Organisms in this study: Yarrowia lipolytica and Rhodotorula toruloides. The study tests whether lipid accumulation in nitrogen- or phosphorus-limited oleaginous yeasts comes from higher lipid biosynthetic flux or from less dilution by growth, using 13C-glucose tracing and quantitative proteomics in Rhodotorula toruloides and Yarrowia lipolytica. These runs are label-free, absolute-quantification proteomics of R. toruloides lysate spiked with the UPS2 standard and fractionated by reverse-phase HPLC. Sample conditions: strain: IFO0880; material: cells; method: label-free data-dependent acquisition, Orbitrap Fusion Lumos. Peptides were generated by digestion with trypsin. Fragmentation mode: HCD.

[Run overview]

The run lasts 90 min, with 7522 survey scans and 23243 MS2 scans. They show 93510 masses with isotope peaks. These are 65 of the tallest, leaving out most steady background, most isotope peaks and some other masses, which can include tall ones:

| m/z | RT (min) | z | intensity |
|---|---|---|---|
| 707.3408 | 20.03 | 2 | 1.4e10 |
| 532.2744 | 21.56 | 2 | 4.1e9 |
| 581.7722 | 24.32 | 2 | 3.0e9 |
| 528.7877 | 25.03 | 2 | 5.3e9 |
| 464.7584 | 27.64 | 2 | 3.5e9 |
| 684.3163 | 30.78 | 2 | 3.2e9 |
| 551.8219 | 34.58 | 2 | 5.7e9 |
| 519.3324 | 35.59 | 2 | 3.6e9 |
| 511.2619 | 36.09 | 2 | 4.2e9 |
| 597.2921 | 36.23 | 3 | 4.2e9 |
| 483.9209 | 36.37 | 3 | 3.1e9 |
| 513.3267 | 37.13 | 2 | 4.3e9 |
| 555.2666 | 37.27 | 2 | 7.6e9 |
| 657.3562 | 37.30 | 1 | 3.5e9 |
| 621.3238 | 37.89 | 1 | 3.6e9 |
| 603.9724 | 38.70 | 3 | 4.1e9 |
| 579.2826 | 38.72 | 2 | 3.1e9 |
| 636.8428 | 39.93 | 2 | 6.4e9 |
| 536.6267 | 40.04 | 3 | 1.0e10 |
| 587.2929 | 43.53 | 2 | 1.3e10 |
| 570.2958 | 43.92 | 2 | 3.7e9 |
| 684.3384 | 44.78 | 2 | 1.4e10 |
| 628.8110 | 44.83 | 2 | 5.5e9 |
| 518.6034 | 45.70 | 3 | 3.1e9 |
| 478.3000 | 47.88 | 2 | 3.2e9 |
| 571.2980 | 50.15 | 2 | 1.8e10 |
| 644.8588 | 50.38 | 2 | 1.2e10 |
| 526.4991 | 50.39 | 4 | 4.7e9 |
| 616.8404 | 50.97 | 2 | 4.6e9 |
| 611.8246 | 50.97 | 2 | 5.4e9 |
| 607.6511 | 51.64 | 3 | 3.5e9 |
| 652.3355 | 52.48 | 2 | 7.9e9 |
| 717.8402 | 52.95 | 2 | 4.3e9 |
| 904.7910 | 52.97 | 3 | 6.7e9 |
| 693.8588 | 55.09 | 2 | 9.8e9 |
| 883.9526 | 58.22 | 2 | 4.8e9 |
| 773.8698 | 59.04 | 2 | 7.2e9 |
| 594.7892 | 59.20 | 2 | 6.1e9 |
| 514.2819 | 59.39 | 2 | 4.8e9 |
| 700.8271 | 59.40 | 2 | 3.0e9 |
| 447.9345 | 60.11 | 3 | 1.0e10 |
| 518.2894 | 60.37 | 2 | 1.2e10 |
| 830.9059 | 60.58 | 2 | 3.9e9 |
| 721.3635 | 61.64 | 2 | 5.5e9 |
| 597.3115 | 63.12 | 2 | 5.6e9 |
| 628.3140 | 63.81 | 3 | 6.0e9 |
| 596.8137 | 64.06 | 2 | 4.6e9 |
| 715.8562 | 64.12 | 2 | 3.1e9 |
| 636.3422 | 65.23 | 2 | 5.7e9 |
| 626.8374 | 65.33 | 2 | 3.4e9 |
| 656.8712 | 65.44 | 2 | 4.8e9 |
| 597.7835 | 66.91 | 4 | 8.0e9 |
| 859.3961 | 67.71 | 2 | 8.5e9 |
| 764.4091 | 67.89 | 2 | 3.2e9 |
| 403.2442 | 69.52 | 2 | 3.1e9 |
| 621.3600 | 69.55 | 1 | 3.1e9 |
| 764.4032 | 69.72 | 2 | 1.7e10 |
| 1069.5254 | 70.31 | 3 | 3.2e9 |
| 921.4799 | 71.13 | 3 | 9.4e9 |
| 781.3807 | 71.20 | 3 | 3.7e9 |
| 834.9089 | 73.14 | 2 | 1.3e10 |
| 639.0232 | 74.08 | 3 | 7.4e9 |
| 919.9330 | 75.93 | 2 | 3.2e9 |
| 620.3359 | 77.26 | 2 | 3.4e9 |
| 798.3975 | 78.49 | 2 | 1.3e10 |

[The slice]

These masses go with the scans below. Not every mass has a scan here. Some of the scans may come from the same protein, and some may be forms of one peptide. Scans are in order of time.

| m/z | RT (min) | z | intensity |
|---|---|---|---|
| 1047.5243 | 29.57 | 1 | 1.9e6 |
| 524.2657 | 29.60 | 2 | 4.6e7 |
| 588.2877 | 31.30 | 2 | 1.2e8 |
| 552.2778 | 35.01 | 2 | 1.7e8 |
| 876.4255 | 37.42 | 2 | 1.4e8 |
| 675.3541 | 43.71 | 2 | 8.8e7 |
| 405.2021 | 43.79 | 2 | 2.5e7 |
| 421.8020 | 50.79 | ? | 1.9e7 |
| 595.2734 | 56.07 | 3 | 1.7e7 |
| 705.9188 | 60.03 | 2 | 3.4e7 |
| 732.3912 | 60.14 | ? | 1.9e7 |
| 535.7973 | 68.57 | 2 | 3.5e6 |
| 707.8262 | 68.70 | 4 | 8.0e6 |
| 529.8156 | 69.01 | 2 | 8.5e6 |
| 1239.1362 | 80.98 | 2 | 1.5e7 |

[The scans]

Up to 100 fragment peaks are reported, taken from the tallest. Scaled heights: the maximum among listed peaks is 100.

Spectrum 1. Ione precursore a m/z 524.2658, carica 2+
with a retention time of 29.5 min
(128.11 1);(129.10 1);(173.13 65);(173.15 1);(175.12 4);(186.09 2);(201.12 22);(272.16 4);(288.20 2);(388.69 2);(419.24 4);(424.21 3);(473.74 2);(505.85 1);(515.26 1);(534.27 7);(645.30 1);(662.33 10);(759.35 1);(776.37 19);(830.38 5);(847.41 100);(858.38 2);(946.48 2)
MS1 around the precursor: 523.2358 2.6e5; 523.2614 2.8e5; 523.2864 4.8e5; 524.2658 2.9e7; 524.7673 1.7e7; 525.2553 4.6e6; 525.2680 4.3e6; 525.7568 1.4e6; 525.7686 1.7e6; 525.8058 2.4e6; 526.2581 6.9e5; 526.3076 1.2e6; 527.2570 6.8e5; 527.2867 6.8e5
Match: TVANQDMIR (confidence 99%)
From: Ribonuclease H (AAT19DRAFT_15433, A0A2T0A7G3)
Fragment ions: a2 at 173.13; y1 at 175.12; int. AN at 186.09; b2 at 201.12; b3 at 272.16; y2 at 288.20; y6++ at 388.69; y3 at 419.24; y7++ at 424.21; y8++ at 473.74; p-H2O++ at 515.26; y4 at 534.27; y5-NH3 at 645.30; y5 at 662.33; y6-NH3 at 759.35; y6 at 776.37; y7-NH3 at 830.38; y7 at 847.41; y8 at 946.48

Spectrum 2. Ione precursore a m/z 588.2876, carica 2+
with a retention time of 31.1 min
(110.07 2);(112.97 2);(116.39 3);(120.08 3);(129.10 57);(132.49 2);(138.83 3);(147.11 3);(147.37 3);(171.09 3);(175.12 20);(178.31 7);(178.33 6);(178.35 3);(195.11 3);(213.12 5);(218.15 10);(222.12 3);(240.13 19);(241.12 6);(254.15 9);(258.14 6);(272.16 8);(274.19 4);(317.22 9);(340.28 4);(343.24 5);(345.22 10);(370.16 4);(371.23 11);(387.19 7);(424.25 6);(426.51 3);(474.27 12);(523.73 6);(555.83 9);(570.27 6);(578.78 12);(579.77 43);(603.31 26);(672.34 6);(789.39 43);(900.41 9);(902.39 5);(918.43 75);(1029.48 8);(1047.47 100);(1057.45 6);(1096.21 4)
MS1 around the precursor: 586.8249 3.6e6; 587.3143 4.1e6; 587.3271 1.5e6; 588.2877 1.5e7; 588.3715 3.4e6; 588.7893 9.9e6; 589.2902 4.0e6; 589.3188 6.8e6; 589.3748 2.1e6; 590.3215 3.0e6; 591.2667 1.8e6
Match: KEEWEEAVR (confidence 99%)
From: Co-chaperone (AAT19DRAFT_13971, A0A2T0AAC5)
Fragment ions: y1 at 175.12; b2-H2O at 240.13; b2-NH3 at 241.12; b2 at 258.14; y2 at 274.19; y3 at 345.22; b3-NH3 at 370.16; b3 at 387.19; y4 at 474.27; p-NH3++ at 579.77; y5 at 603.31; y6 at 789.39; y7-H2O at 900.41; b7 at 902.39; y7 at 918.43; y8 at 1047.47

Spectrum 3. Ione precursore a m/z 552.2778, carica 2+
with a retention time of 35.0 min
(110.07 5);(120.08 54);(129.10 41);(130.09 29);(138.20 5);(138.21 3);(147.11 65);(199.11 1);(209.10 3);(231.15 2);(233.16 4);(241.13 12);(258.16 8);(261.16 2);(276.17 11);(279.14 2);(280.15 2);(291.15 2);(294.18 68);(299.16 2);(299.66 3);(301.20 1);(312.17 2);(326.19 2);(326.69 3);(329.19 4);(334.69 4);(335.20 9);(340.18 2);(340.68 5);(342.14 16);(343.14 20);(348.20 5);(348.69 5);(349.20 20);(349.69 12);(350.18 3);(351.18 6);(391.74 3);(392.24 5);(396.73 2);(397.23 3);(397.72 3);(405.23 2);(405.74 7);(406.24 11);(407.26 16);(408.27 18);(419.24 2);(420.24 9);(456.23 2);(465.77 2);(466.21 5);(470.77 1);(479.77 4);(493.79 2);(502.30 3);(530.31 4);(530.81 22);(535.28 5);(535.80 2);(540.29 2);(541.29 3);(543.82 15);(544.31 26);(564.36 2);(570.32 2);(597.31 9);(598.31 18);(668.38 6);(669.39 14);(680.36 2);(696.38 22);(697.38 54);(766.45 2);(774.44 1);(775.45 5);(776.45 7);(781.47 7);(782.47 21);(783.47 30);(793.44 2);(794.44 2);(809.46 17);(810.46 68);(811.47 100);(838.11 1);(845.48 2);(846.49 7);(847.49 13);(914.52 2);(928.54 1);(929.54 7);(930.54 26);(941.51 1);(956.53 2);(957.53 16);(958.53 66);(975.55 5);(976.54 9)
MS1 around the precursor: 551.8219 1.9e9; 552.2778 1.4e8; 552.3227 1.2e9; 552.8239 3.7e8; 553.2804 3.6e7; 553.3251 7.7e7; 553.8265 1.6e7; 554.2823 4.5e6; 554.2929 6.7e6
Match: no peptide assigned
Part of the spectrum fits: TRAPNGVLFK/2 at m/z 551.82, with y1 at 147.11; b2 at 258.16; y2 at 294.18; b3 at 329.19; y3 at 407.26; b5 at 540.29; b6 at 597.31; b7 at 696.38; b8 at 809.46; b9 at 956.53

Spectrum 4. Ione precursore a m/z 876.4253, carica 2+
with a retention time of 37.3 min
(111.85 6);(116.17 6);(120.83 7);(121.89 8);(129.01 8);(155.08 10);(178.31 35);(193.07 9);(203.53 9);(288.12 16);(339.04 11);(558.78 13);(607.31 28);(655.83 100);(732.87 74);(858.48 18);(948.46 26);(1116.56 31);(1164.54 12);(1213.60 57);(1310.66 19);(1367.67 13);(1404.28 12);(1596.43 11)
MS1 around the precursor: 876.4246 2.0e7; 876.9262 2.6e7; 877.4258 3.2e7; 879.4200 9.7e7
Match: TADPGPPPAPSSGLGTSDK (confidence 90%)
From: non-specific serine/threonine protein kinase (FGENESH: predicted gene_9.86, A0A0K3CGR2)
Fragment ions: b2-H2O at 155.08; b3 at 288.12; y12++ at 558.78; y13++ at 607.31; y14++ at 655.83; y16++ at 732.87; y10 at 948.46; y12 at 1116.56; y13 at 1213.60; y14 at 1310.66; y15 at 1367.67

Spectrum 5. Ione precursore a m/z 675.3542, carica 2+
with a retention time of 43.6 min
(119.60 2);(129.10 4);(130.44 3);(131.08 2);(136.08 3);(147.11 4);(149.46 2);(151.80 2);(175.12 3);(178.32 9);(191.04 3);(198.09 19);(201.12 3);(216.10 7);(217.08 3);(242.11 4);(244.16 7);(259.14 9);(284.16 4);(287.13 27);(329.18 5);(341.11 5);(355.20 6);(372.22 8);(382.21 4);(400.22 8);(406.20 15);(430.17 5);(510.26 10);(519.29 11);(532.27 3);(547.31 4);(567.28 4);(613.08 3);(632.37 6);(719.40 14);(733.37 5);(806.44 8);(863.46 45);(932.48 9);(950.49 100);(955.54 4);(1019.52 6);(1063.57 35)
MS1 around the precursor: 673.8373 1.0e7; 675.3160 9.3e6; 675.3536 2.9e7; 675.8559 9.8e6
Match: ASGALSGSSIISSGR (confidence 99%)
From: Phosphoglycolate phosphatase (AAT19DRAFT_12038, A0A2T0AF37)
Fragment ions: a2 at 131.08; y1 at 175.12; b3-H2O at 198.09; int. LS at 201.12; b3 at 216.10; a4 at 259.14; b4 at 287.13; int. SGAL at 329.18; a5 at 372.22; b5-H2O at 382.21; b5 at 400.22; y4 at 406.20; y5 at 519.29; y6 at 632.37; y7 at 719.40; y8 at 806.44; y9 at 863.46; y10-H2O at 932.48; y10 at 950.49; y11 at 1063.57

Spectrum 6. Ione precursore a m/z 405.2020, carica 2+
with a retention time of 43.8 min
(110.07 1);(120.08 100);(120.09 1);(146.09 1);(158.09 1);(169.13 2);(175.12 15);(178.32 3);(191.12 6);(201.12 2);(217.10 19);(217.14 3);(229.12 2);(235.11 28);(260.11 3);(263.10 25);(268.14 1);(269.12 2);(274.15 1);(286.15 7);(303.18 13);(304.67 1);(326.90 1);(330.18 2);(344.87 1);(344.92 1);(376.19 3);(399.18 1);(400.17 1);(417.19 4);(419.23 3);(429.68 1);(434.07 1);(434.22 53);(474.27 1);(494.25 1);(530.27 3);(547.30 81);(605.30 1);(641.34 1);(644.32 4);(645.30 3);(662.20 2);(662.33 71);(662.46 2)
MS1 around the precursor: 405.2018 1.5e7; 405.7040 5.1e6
Match: FDIMGAR (confidence 99%)
From: MAP kinase kinase kinase (B0I71DRAFT_133172, A0A1D8N3T1, Yarrowia lipolytica)
Fragment ions: imm F at 120.08; y1-NH3 at 158.09; y1 at 175.12; int. DI-CO at 201.12; int. DI at 229.12; a2 at 235.11; int. MGA at 260.11; b2 at 263.10; y5++ at 274.15; y3-NH3 at 286.15; y3 at 303.18; b3 at 376.19; y4-NH3 at 417.19; y4 at 434.22; y5-NH3 at 530.27; y5 at 547.30; y6-H2O at 644.32; y6-NH3 at 645.30; y6 at 662.33

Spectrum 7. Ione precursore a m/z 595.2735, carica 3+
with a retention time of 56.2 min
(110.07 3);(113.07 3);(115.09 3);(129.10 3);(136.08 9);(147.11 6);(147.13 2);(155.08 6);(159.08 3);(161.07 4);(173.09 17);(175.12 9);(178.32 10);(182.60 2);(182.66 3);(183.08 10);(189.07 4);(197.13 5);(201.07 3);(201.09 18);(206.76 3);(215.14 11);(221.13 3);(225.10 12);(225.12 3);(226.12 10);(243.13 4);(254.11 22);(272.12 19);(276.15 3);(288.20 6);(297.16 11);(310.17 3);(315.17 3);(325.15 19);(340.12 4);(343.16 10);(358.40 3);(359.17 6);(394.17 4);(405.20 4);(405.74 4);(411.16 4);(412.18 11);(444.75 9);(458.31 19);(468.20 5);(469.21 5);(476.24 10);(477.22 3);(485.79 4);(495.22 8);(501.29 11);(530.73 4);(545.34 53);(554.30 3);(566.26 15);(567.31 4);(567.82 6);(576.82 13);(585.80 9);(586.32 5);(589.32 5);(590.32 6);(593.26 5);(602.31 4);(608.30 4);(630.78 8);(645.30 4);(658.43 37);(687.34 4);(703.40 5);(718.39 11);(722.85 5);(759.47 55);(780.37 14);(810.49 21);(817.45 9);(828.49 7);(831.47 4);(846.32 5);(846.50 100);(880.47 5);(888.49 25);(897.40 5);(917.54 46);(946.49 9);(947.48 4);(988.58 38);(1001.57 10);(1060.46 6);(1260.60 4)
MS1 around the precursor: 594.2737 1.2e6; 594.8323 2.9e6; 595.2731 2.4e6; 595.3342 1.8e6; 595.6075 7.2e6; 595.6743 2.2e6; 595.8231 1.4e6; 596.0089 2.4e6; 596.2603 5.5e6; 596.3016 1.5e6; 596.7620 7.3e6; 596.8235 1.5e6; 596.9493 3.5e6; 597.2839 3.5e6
Match: SHDALSIYDHC[Nethylmaleimide]LER (confidence 90%)
From: Co-chaperone (AAT19DRAFT_13971, A0A2T0AAC5)
Fragment ions: imm H at 110.07; imm Y at 136.08; y1 at 175.12; b2 at 225.10; b3 at 340.12; b4 at 411.16; y7++ at 530.73; y13+++ at 566.26; b6-H2O at 593.26; y9++ at 630.78; y4 at 645.30; y10++ at 687.34; y11++ at 722.85; y12++ at 780.37; y6 at 897.40; y7 at 1060.46
Apparently also in the isolation window: EAAASTLSGIIR/2 at m/z 594.83, with b2 at 201.09; b3 at 272.12; y2 at 288.20; b4 at 343.16; y4 at 458.31; y5 at 545.34; y6 at 658.43; y7 at 759.47; y8 at 846.50; y9 at 917.54; y10 at 988.58

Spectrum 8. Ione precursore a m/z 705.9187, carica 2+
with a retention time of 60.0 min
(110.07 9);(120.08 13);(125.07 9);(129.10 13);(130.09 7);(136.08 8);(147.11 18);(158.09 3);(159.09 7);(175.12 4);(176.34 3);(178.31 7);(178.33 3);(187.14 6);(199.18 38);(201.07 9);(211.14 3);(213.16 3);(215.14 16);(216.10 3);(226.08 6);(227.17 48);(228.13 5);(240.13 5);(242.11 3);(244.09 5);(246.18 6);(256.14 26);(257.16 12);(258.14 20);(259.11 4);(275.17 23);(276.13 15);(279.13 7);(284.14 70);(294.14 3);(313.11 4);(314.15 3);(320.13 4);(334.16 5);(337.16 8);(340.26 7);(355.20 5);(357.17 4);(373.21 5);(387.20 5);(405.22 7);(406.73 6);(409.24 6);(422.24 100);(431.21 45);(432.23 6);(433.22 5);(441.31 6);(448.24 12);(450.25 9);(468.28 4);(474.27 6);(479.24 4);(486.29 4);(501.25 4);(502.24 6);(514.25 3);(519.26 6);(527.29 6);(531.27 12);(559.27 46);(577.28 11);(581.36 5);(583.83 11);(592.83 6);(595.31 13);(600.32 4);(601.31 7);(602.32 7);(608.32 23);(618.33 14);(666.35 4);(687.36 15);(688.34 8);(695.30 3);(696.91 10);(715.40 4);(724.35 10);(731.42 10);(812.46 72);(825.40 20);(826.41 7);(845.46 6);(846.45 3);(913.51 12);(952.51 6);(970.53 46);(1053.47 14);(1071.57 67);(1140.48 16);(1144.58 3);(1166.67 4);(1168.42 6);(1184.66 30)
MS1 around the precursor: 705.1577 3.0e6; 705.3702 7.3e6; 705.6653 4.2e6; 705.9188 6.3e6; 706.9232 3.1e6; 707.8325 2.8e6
Match: LLITGTPLQNNVK (confidence 99%)
From: BY PROTMAP: gi|472586536|gb|EMS24055.1| ATP-dependent DNA helicase Hrp3 [Rhodosporidium toruloides NP11] gi|647397939|emb|CDR41387.1| RHTO0S06e01398g1_1 [Rhodosporidium toruloides] (FGENESH: predicted gene_2.58, A0A0K3C841)
Fragment ions: y1-H2O at 129.10; y1-NH3 at 130.09; y1 at 147.11; a2 at 199.18; b2 at 227.17; y2 at 246.18; b3 at 340.26; int. TGTP at 357.17; int. ITGT at 373.21; y7++ at 406.73; b4 at 441.31; y4 at 474.27; y10-H2O++ at 527.29; b6-H2O at 581.36; y11-H2O++ at 583.83; y11++ at 592.83; y5 at 602.32; p-H2O++ at 696.91; y6 at 715.40; y7 at 812.46; y8 at 913.51; y9-H2O at 952.51; y9 at 970.53; y10 at 1071.57; y11 at 1184.66

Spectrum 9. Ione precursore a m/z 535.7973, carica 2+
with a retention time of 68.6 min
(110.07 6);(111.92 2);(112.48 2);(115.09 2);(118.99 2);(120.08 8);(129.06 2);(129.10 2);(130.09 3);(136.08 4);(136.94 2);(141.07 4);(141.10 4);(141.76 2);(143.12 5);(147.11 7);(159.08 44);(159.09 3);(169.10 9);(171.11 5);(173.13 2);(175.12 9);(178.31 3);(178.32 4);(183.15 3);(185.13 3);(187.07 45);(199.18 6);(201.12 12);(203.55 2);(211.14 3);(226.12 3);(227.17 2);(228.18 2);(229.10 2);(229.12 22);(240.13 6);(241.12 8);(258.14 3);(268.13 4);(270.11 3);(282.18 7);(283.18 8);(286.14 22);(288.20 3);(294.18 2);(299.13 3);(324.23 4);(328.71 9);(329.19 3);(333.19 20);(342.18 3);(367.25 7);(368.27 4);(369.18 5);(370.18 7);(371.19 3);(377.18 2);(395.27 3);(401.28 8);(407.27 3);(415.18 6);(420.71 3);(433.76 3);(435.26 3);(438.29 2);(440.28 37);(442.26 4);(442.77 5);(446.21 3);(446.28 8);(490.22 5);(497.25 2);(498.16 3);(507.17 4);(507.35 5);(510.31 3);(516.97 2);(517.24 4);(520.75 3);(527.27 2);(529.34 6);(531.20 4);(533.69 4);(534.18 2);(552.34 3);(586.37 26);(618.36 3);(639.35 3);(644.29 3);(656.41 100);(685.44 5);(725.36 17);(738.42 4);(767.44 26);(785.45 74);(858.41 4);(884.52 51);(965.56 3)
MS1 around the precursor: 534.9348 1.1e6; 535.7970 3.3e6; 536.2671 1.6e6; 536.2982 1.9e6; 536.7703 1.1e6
Match: DAVEPLLWK (confidence 99%)
From: Proteophosphoglycan 5 (FGENESH: predicted gene_5.552, A0A0K3CIT9)
Fragment ions: y1-H2O at 129.10; y1-NH3 at 130.09; int. AV-CO at 143.12; y1 at 147.11; a2 at 159.08; imm W at 159.09; int. AV at 171.11; int. PL-CO at 183.15; b2 at 187.07; int. LL-CO at 199.18; int. VE-CO at 201.12; int. PL at 211.14; int. LL at 227.17; int. VE at 229.12; a3 at 258.14; b3-H2O at 268.13; b3 at 286.14; int. PLL at 324.23; y5++ at 328.71; y2 at 333.19; b4 at 415.18; y7-H2O++ at 433.76; y7++ at 442.77; y3 at 446.28; int. PLLW at 510.31; y5 at 656.41; y6-H2O at 767.44; y6 at 785.45; y7 at 884.52

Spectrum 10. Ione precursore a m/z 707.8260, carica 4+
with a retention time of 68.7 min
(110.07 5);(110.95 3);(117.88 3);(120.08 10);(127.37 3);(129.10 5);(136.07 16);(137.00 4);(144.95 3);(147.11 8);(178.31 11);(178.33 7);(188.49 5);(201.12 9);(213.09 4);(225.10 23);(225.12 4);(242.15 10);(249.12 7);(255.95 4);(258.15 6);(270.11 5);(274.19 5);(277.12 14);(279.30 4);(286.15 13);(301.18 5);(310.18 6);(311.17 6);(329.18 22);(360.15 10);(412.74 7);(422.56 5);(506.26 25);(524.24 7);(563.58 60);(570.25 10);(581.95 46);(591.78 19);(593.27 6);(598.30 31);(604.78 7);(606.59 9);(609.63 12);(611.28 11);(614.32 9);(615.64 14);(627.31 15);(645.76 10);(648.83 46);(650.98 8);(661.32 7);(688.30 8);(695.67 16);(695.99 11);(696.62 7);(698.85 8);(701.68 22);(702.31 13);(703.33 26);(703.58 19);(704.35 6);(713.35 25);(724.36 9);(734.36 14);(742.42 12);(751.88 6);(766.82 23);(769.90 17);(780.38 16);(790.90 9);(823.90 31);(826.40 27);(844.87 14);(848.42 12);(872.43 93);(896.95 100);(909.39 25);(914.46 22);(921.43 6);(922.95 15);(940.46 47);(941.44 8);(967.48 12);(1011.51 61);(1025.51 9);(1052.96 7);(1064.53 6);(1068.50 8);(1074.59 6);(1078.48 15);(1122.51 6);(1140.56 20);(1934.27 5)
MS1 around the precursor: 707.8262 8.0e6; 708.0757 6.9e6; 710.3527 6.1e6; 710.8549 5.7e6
Match: SHDALSIYDHC[Trioxidation]LEREPGDFATLYK (confidence 90%)
From: Co-chaperone (AAT19DRAFT_13971, A0A2T0AAC5)
Fragment ions: imm H at 110.07; imm F at 120.08; y1-H2O at 129.10; imm Y at 136.07; y1 at 147.11; b2 at 225.10; int. PGD at 270.11; y2 at 310.18; y9++ at 506.26; b5 at 524.24; b14+++ at 563.58; b10++ at 570.25; b6-H2O at 593.27; b15+++ at 606.59; b6 at 611.28; b11++ at 645.76; y11++ at 648.83; p-H2O++++ at 703.33; p-NH3++++ at 703.58; y12-H2O++ at 704.35; y12++ at 713.35; b7 at 724.36; y6 at 742.42; b13++ at 766.82; y13++ at 769.90; b14++ at 844.87; b15++ at 909.39; y8 at 914.46; y9 at 1011.51; y17++ at 1052.96; y10 at 1140.56

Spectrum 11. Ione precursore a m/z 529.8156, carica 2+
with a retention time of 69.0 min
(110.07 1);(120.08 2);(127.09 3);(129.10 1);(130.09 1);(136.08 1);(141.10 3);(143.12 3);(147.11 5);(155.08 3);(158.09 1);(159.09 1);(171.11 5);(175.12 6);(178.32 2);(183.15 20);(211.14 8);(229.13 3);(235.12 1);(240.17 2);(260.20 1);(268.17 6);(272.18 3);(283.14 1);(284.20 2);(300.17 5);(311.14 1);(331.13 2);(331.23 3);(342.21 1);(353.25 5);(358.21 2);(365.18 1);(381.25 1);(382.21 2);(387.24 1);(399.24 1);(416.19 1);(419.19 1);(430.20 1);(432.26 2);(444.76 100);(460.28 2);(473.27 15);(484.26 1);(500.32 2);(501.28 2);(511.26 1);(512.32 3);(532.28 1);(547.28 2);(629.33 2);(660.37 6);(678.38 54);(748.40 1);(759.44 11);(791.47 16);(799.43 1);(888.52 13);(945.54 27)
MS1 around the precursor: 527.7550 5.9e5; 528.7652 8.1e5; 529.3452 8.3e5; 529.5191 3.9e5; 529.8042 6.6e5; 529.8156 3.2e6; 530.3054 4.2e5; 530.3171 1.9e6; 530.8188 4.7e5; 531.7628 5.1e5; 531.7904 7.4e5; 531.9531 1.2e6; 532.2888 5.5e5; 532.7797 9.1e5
Match: LGPIFAEALK (confidence 99%)
From: Anthranilate phosphoribosyltransferase (Rt10032_c10g4232, A0A511KJX0)
Fragment ions: imm F at 120.08; int. GP-CO at 127.09; y1-H2O at 129.10; y1-NH3 at 130.09; a2 at 143.12; y1 at 147.11; int. GP at 155.08; b2 at 171.11; int. PI-CO at 183.15; int. PI at 211.14; a3 at 240.17; y2 at 260.20; b3 at 268.17; y3 at 331.23; a4 at 353.25; int. PIF at 358.21; b4 at 381.25; int. FAEA at 419.19; y8++ at 444.76; y4 at 460.28; y9++ at 473.27; int. PIFAEA at 629.33; y6-H2O at 660.37; y6 at 678.38; y7 at 791.47; b8 at 799.43; y8 at 888.52; y9 at 945.54

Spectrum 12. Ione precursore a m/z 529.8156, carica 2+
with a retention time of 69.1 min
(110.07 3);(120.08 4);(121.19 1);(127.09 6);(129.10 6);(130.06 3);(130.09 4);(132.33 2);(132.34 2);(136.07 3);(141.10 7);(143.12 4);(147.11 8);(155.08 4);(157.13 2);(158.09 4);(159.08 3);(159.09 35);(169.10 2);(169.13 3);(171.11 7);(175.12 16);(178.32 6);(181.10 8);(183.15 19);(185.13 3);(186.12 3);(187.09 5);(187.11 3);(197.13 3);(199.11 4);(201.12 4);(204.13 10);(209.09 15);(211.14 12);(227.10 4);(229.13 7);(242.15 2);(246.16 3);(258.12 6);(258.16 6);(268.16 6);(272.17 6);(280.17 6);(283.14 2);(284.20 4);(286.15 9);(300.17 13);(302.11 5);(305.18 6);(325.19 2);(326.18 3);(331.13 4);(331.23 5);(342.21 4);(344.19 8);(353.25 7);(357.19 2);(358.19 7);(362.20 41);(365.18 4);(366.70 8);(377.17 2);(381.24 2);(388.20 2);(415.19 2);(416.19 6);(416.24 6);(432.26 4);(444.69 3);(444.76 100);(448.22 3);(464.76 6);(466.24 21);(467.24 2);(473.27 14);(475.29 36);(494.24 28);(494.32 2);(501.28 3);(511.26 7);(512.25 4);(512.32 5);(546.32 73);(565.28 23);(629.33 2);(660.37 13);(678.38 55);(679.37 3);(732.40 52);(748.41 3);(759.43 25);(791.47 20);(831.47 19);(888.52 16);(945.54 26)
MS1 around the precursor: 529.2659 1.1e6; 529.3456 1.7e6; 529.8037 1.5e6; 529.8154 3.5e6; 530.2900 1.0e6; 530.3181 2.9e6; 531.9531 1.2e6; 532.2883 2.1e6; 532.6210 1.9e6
The same precursor as scan 11 and at about the same time. The peaks in common include that scan's y1, y3, y6, y7, y8, y8++, y9 and y9++.
Match: LGPIFAEALK (confidence 99%)
From: Anthranilate phosphoribosyltransferase (Rt10032_c10g4232, A0A511KJX0)
Fragment ions: imm F at 120.08; y1-H2O at 129.10; y1-NH3 at 130.09; a2 at 143.12; y1 at 147.11; b2 at 171.11; b3 at 268.16; y3 at 331.23; a4 at 353.25; b4 at 381.24; y8++ at 444.76; y9-NH3++ at 464.76; y9++ at 473.27; int. PIFAEA at 629.33; y6-H2O at 660.37; y6 at 678.38; y7 at 791.47; y8 at 888.52; y9 at 945.54

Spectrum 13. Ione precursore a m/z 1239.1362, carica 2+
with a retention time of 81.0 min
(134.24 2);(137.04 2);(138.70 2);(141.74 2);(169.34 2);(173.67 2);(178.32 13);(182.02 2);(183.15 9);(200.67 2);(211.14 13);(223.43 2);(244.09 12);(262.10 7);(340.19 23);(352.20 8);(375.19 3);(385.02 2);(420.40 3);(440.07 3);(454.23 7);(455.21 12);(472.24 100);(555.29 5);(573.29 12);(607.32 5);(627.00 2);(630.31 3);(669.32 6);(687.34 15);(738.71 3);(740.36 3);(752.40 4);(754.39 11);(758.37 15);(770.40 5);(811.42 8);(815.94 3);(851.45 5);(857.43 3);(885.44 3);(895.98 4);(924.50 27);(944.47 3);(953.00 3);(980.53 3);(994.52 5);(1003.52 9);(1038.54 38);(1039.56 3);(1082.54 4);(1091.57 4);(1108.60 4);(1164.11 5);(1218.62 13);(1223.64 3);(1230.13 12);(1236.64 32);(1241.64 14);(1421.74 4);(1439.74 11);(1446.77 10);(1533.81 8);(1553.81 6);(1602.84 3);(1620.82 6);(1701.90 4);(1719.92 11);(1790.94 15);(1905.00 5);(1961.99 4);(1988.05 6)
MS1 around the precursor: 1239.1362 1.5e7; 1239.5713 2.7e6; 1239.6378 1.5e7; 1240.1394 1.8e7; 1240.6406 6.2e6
Match: TLHPSAFGINPTPLSSVAGGTPLEN (confidence 99%)
From: Anthranilate phosphoribosyltransferase (Rt10032_c10g4232, A0A511KJX0)
Fragment ions: int. PL-CO at 183.15; int. PL at 211.14; y2-H2O at 244.09; y2 at 262.10; int. PLE at 340.19; b3 at 352.20; y3 at 375.19; y4-H2O at 454.23; y4-NH3 at 455.21; y4 at 472.24; y5-H2O at 555.29; y5 at 573.29; b6 at 607.32; y6 at 630.31; y7-H2O at 669.32; y7 at 687.34; y8-H2O at 740.36; b7 at 754.39; y8 at 758.37; b8 at 811.42; b17-H2O++ at 851.45; y9 at 857.43; b18++ at 895.98; b9 at 924.50; y10 at 944.47; b20++ at 953.00; b21-H2O++ at 994.52; b21++ at 1003.52; b10 at 1038.54; b23++ at 1108.60; b24-H2O++ at 1164.11; b12-H2O at 1218.62; y13-H2O at 1223.64; p-H2O++ at 1230.13; b12 at 1236.64; y13 at 1241.64; y15-H2O at 1421.74; y15 at 1439.74; b14 at 1446.77; b15 at 1533.81; y16 at 1553.81; b16-H2O at 1602.84; b16 at 1620.82; b17-H2O at 1701.90; b17 at 1719.92; b18 at 1790.94; b20 at 1905.00; b21-H2O at 1988.05

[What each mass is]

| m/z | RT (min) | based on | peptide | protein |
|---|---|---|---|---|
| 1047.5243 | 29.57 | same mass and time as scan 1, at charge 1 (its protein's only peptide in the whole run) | TVANQDMIR | Ribonuclease H (A0A2T0A7G3) (rests on one peptide) |
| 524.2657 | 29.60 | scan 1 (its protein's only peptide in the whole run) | TVANQDMIR | Ribonuclease H (A0A2T0A7G3) (rests on one peptide) |
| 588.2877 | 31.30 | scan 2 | KEEWEEAVR | Co-chaperone (A0A2T0AAC5) |
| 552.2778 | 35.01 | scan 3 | unassigned | - |
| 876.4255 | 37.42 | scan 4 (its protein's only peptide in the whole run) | TADPGPPPAPSSGLGTSDK | non-specific serine/threonine protein kinase (A0A0K3CGR2) (rests on one peptide) |
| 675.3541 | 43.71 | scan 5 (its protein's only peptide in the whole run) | ASGALSGSSIISSGR | Phosphoglycolate phosphatase (A0A2T0AF37) (rests on one peptide) |
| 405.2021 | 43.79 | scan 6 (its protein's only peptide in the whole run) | FDIMGAR | MAP kinase kinase kinase (A0A1D8N3T1) (rests on one peptide) |
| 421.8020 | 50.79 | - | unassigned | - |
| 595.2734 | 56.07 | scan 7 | SHDALSIYDHC[Nethylmaleimide]LER | Co-chaperone (A0A2T0AAC5) |
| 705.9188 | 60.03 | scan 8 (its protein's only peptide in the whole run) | LLITGTPLQNNVK | BY PROTMAP: gi|472586536|gb|EMS24055.1| ATP-dependent DNA helicase Hrp3 [Rhodosporidium toruloides NP11] gi|647397939|emb|CDR41387.1| RHTO0S06e01398g1_1 [Rhodosporidium toruloides] (A0A0K3C841) (rests on one peptide) |
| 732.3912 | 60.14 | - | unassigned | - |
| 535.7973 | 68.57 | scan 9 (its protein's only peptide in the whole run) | DAVEPLLWK | Proteophosphoglycan 5 (A0A0K3CIT9) (rests on one peptide) |
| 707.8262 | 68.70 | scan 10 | SHDALSIYDHC[Trioxidation]LEREPGDFATLYK | Co-chaperone (A0A2T0AAC5) |
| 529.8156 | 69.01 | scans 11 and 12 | LGPIFAEALK | Anthranilate phosphoribosyltransferase (A0A511KJX0) |
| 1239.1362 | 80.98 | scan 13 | TLHPSAFGINPTPLSSVAGGTPLEN | Anthranilate phosphoribosyltransferase (A0A511KJX0) |

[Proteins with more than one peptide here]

- Scans 2, 7 and 10: 3 peptides of Co-chaperone (AAT19DRAFT_13971, A0A2T0AAC5). These scans cover residues 44-67 and 393-401 of its 574 residues.
- Scans 11, 12 and 13: 2 peptides of Anthranilate phosphoribosyltransferase (Rt10032_c10g4232, A0A511KJX0). These scans cover residues 246-255 and 294-318 of its 400 residues.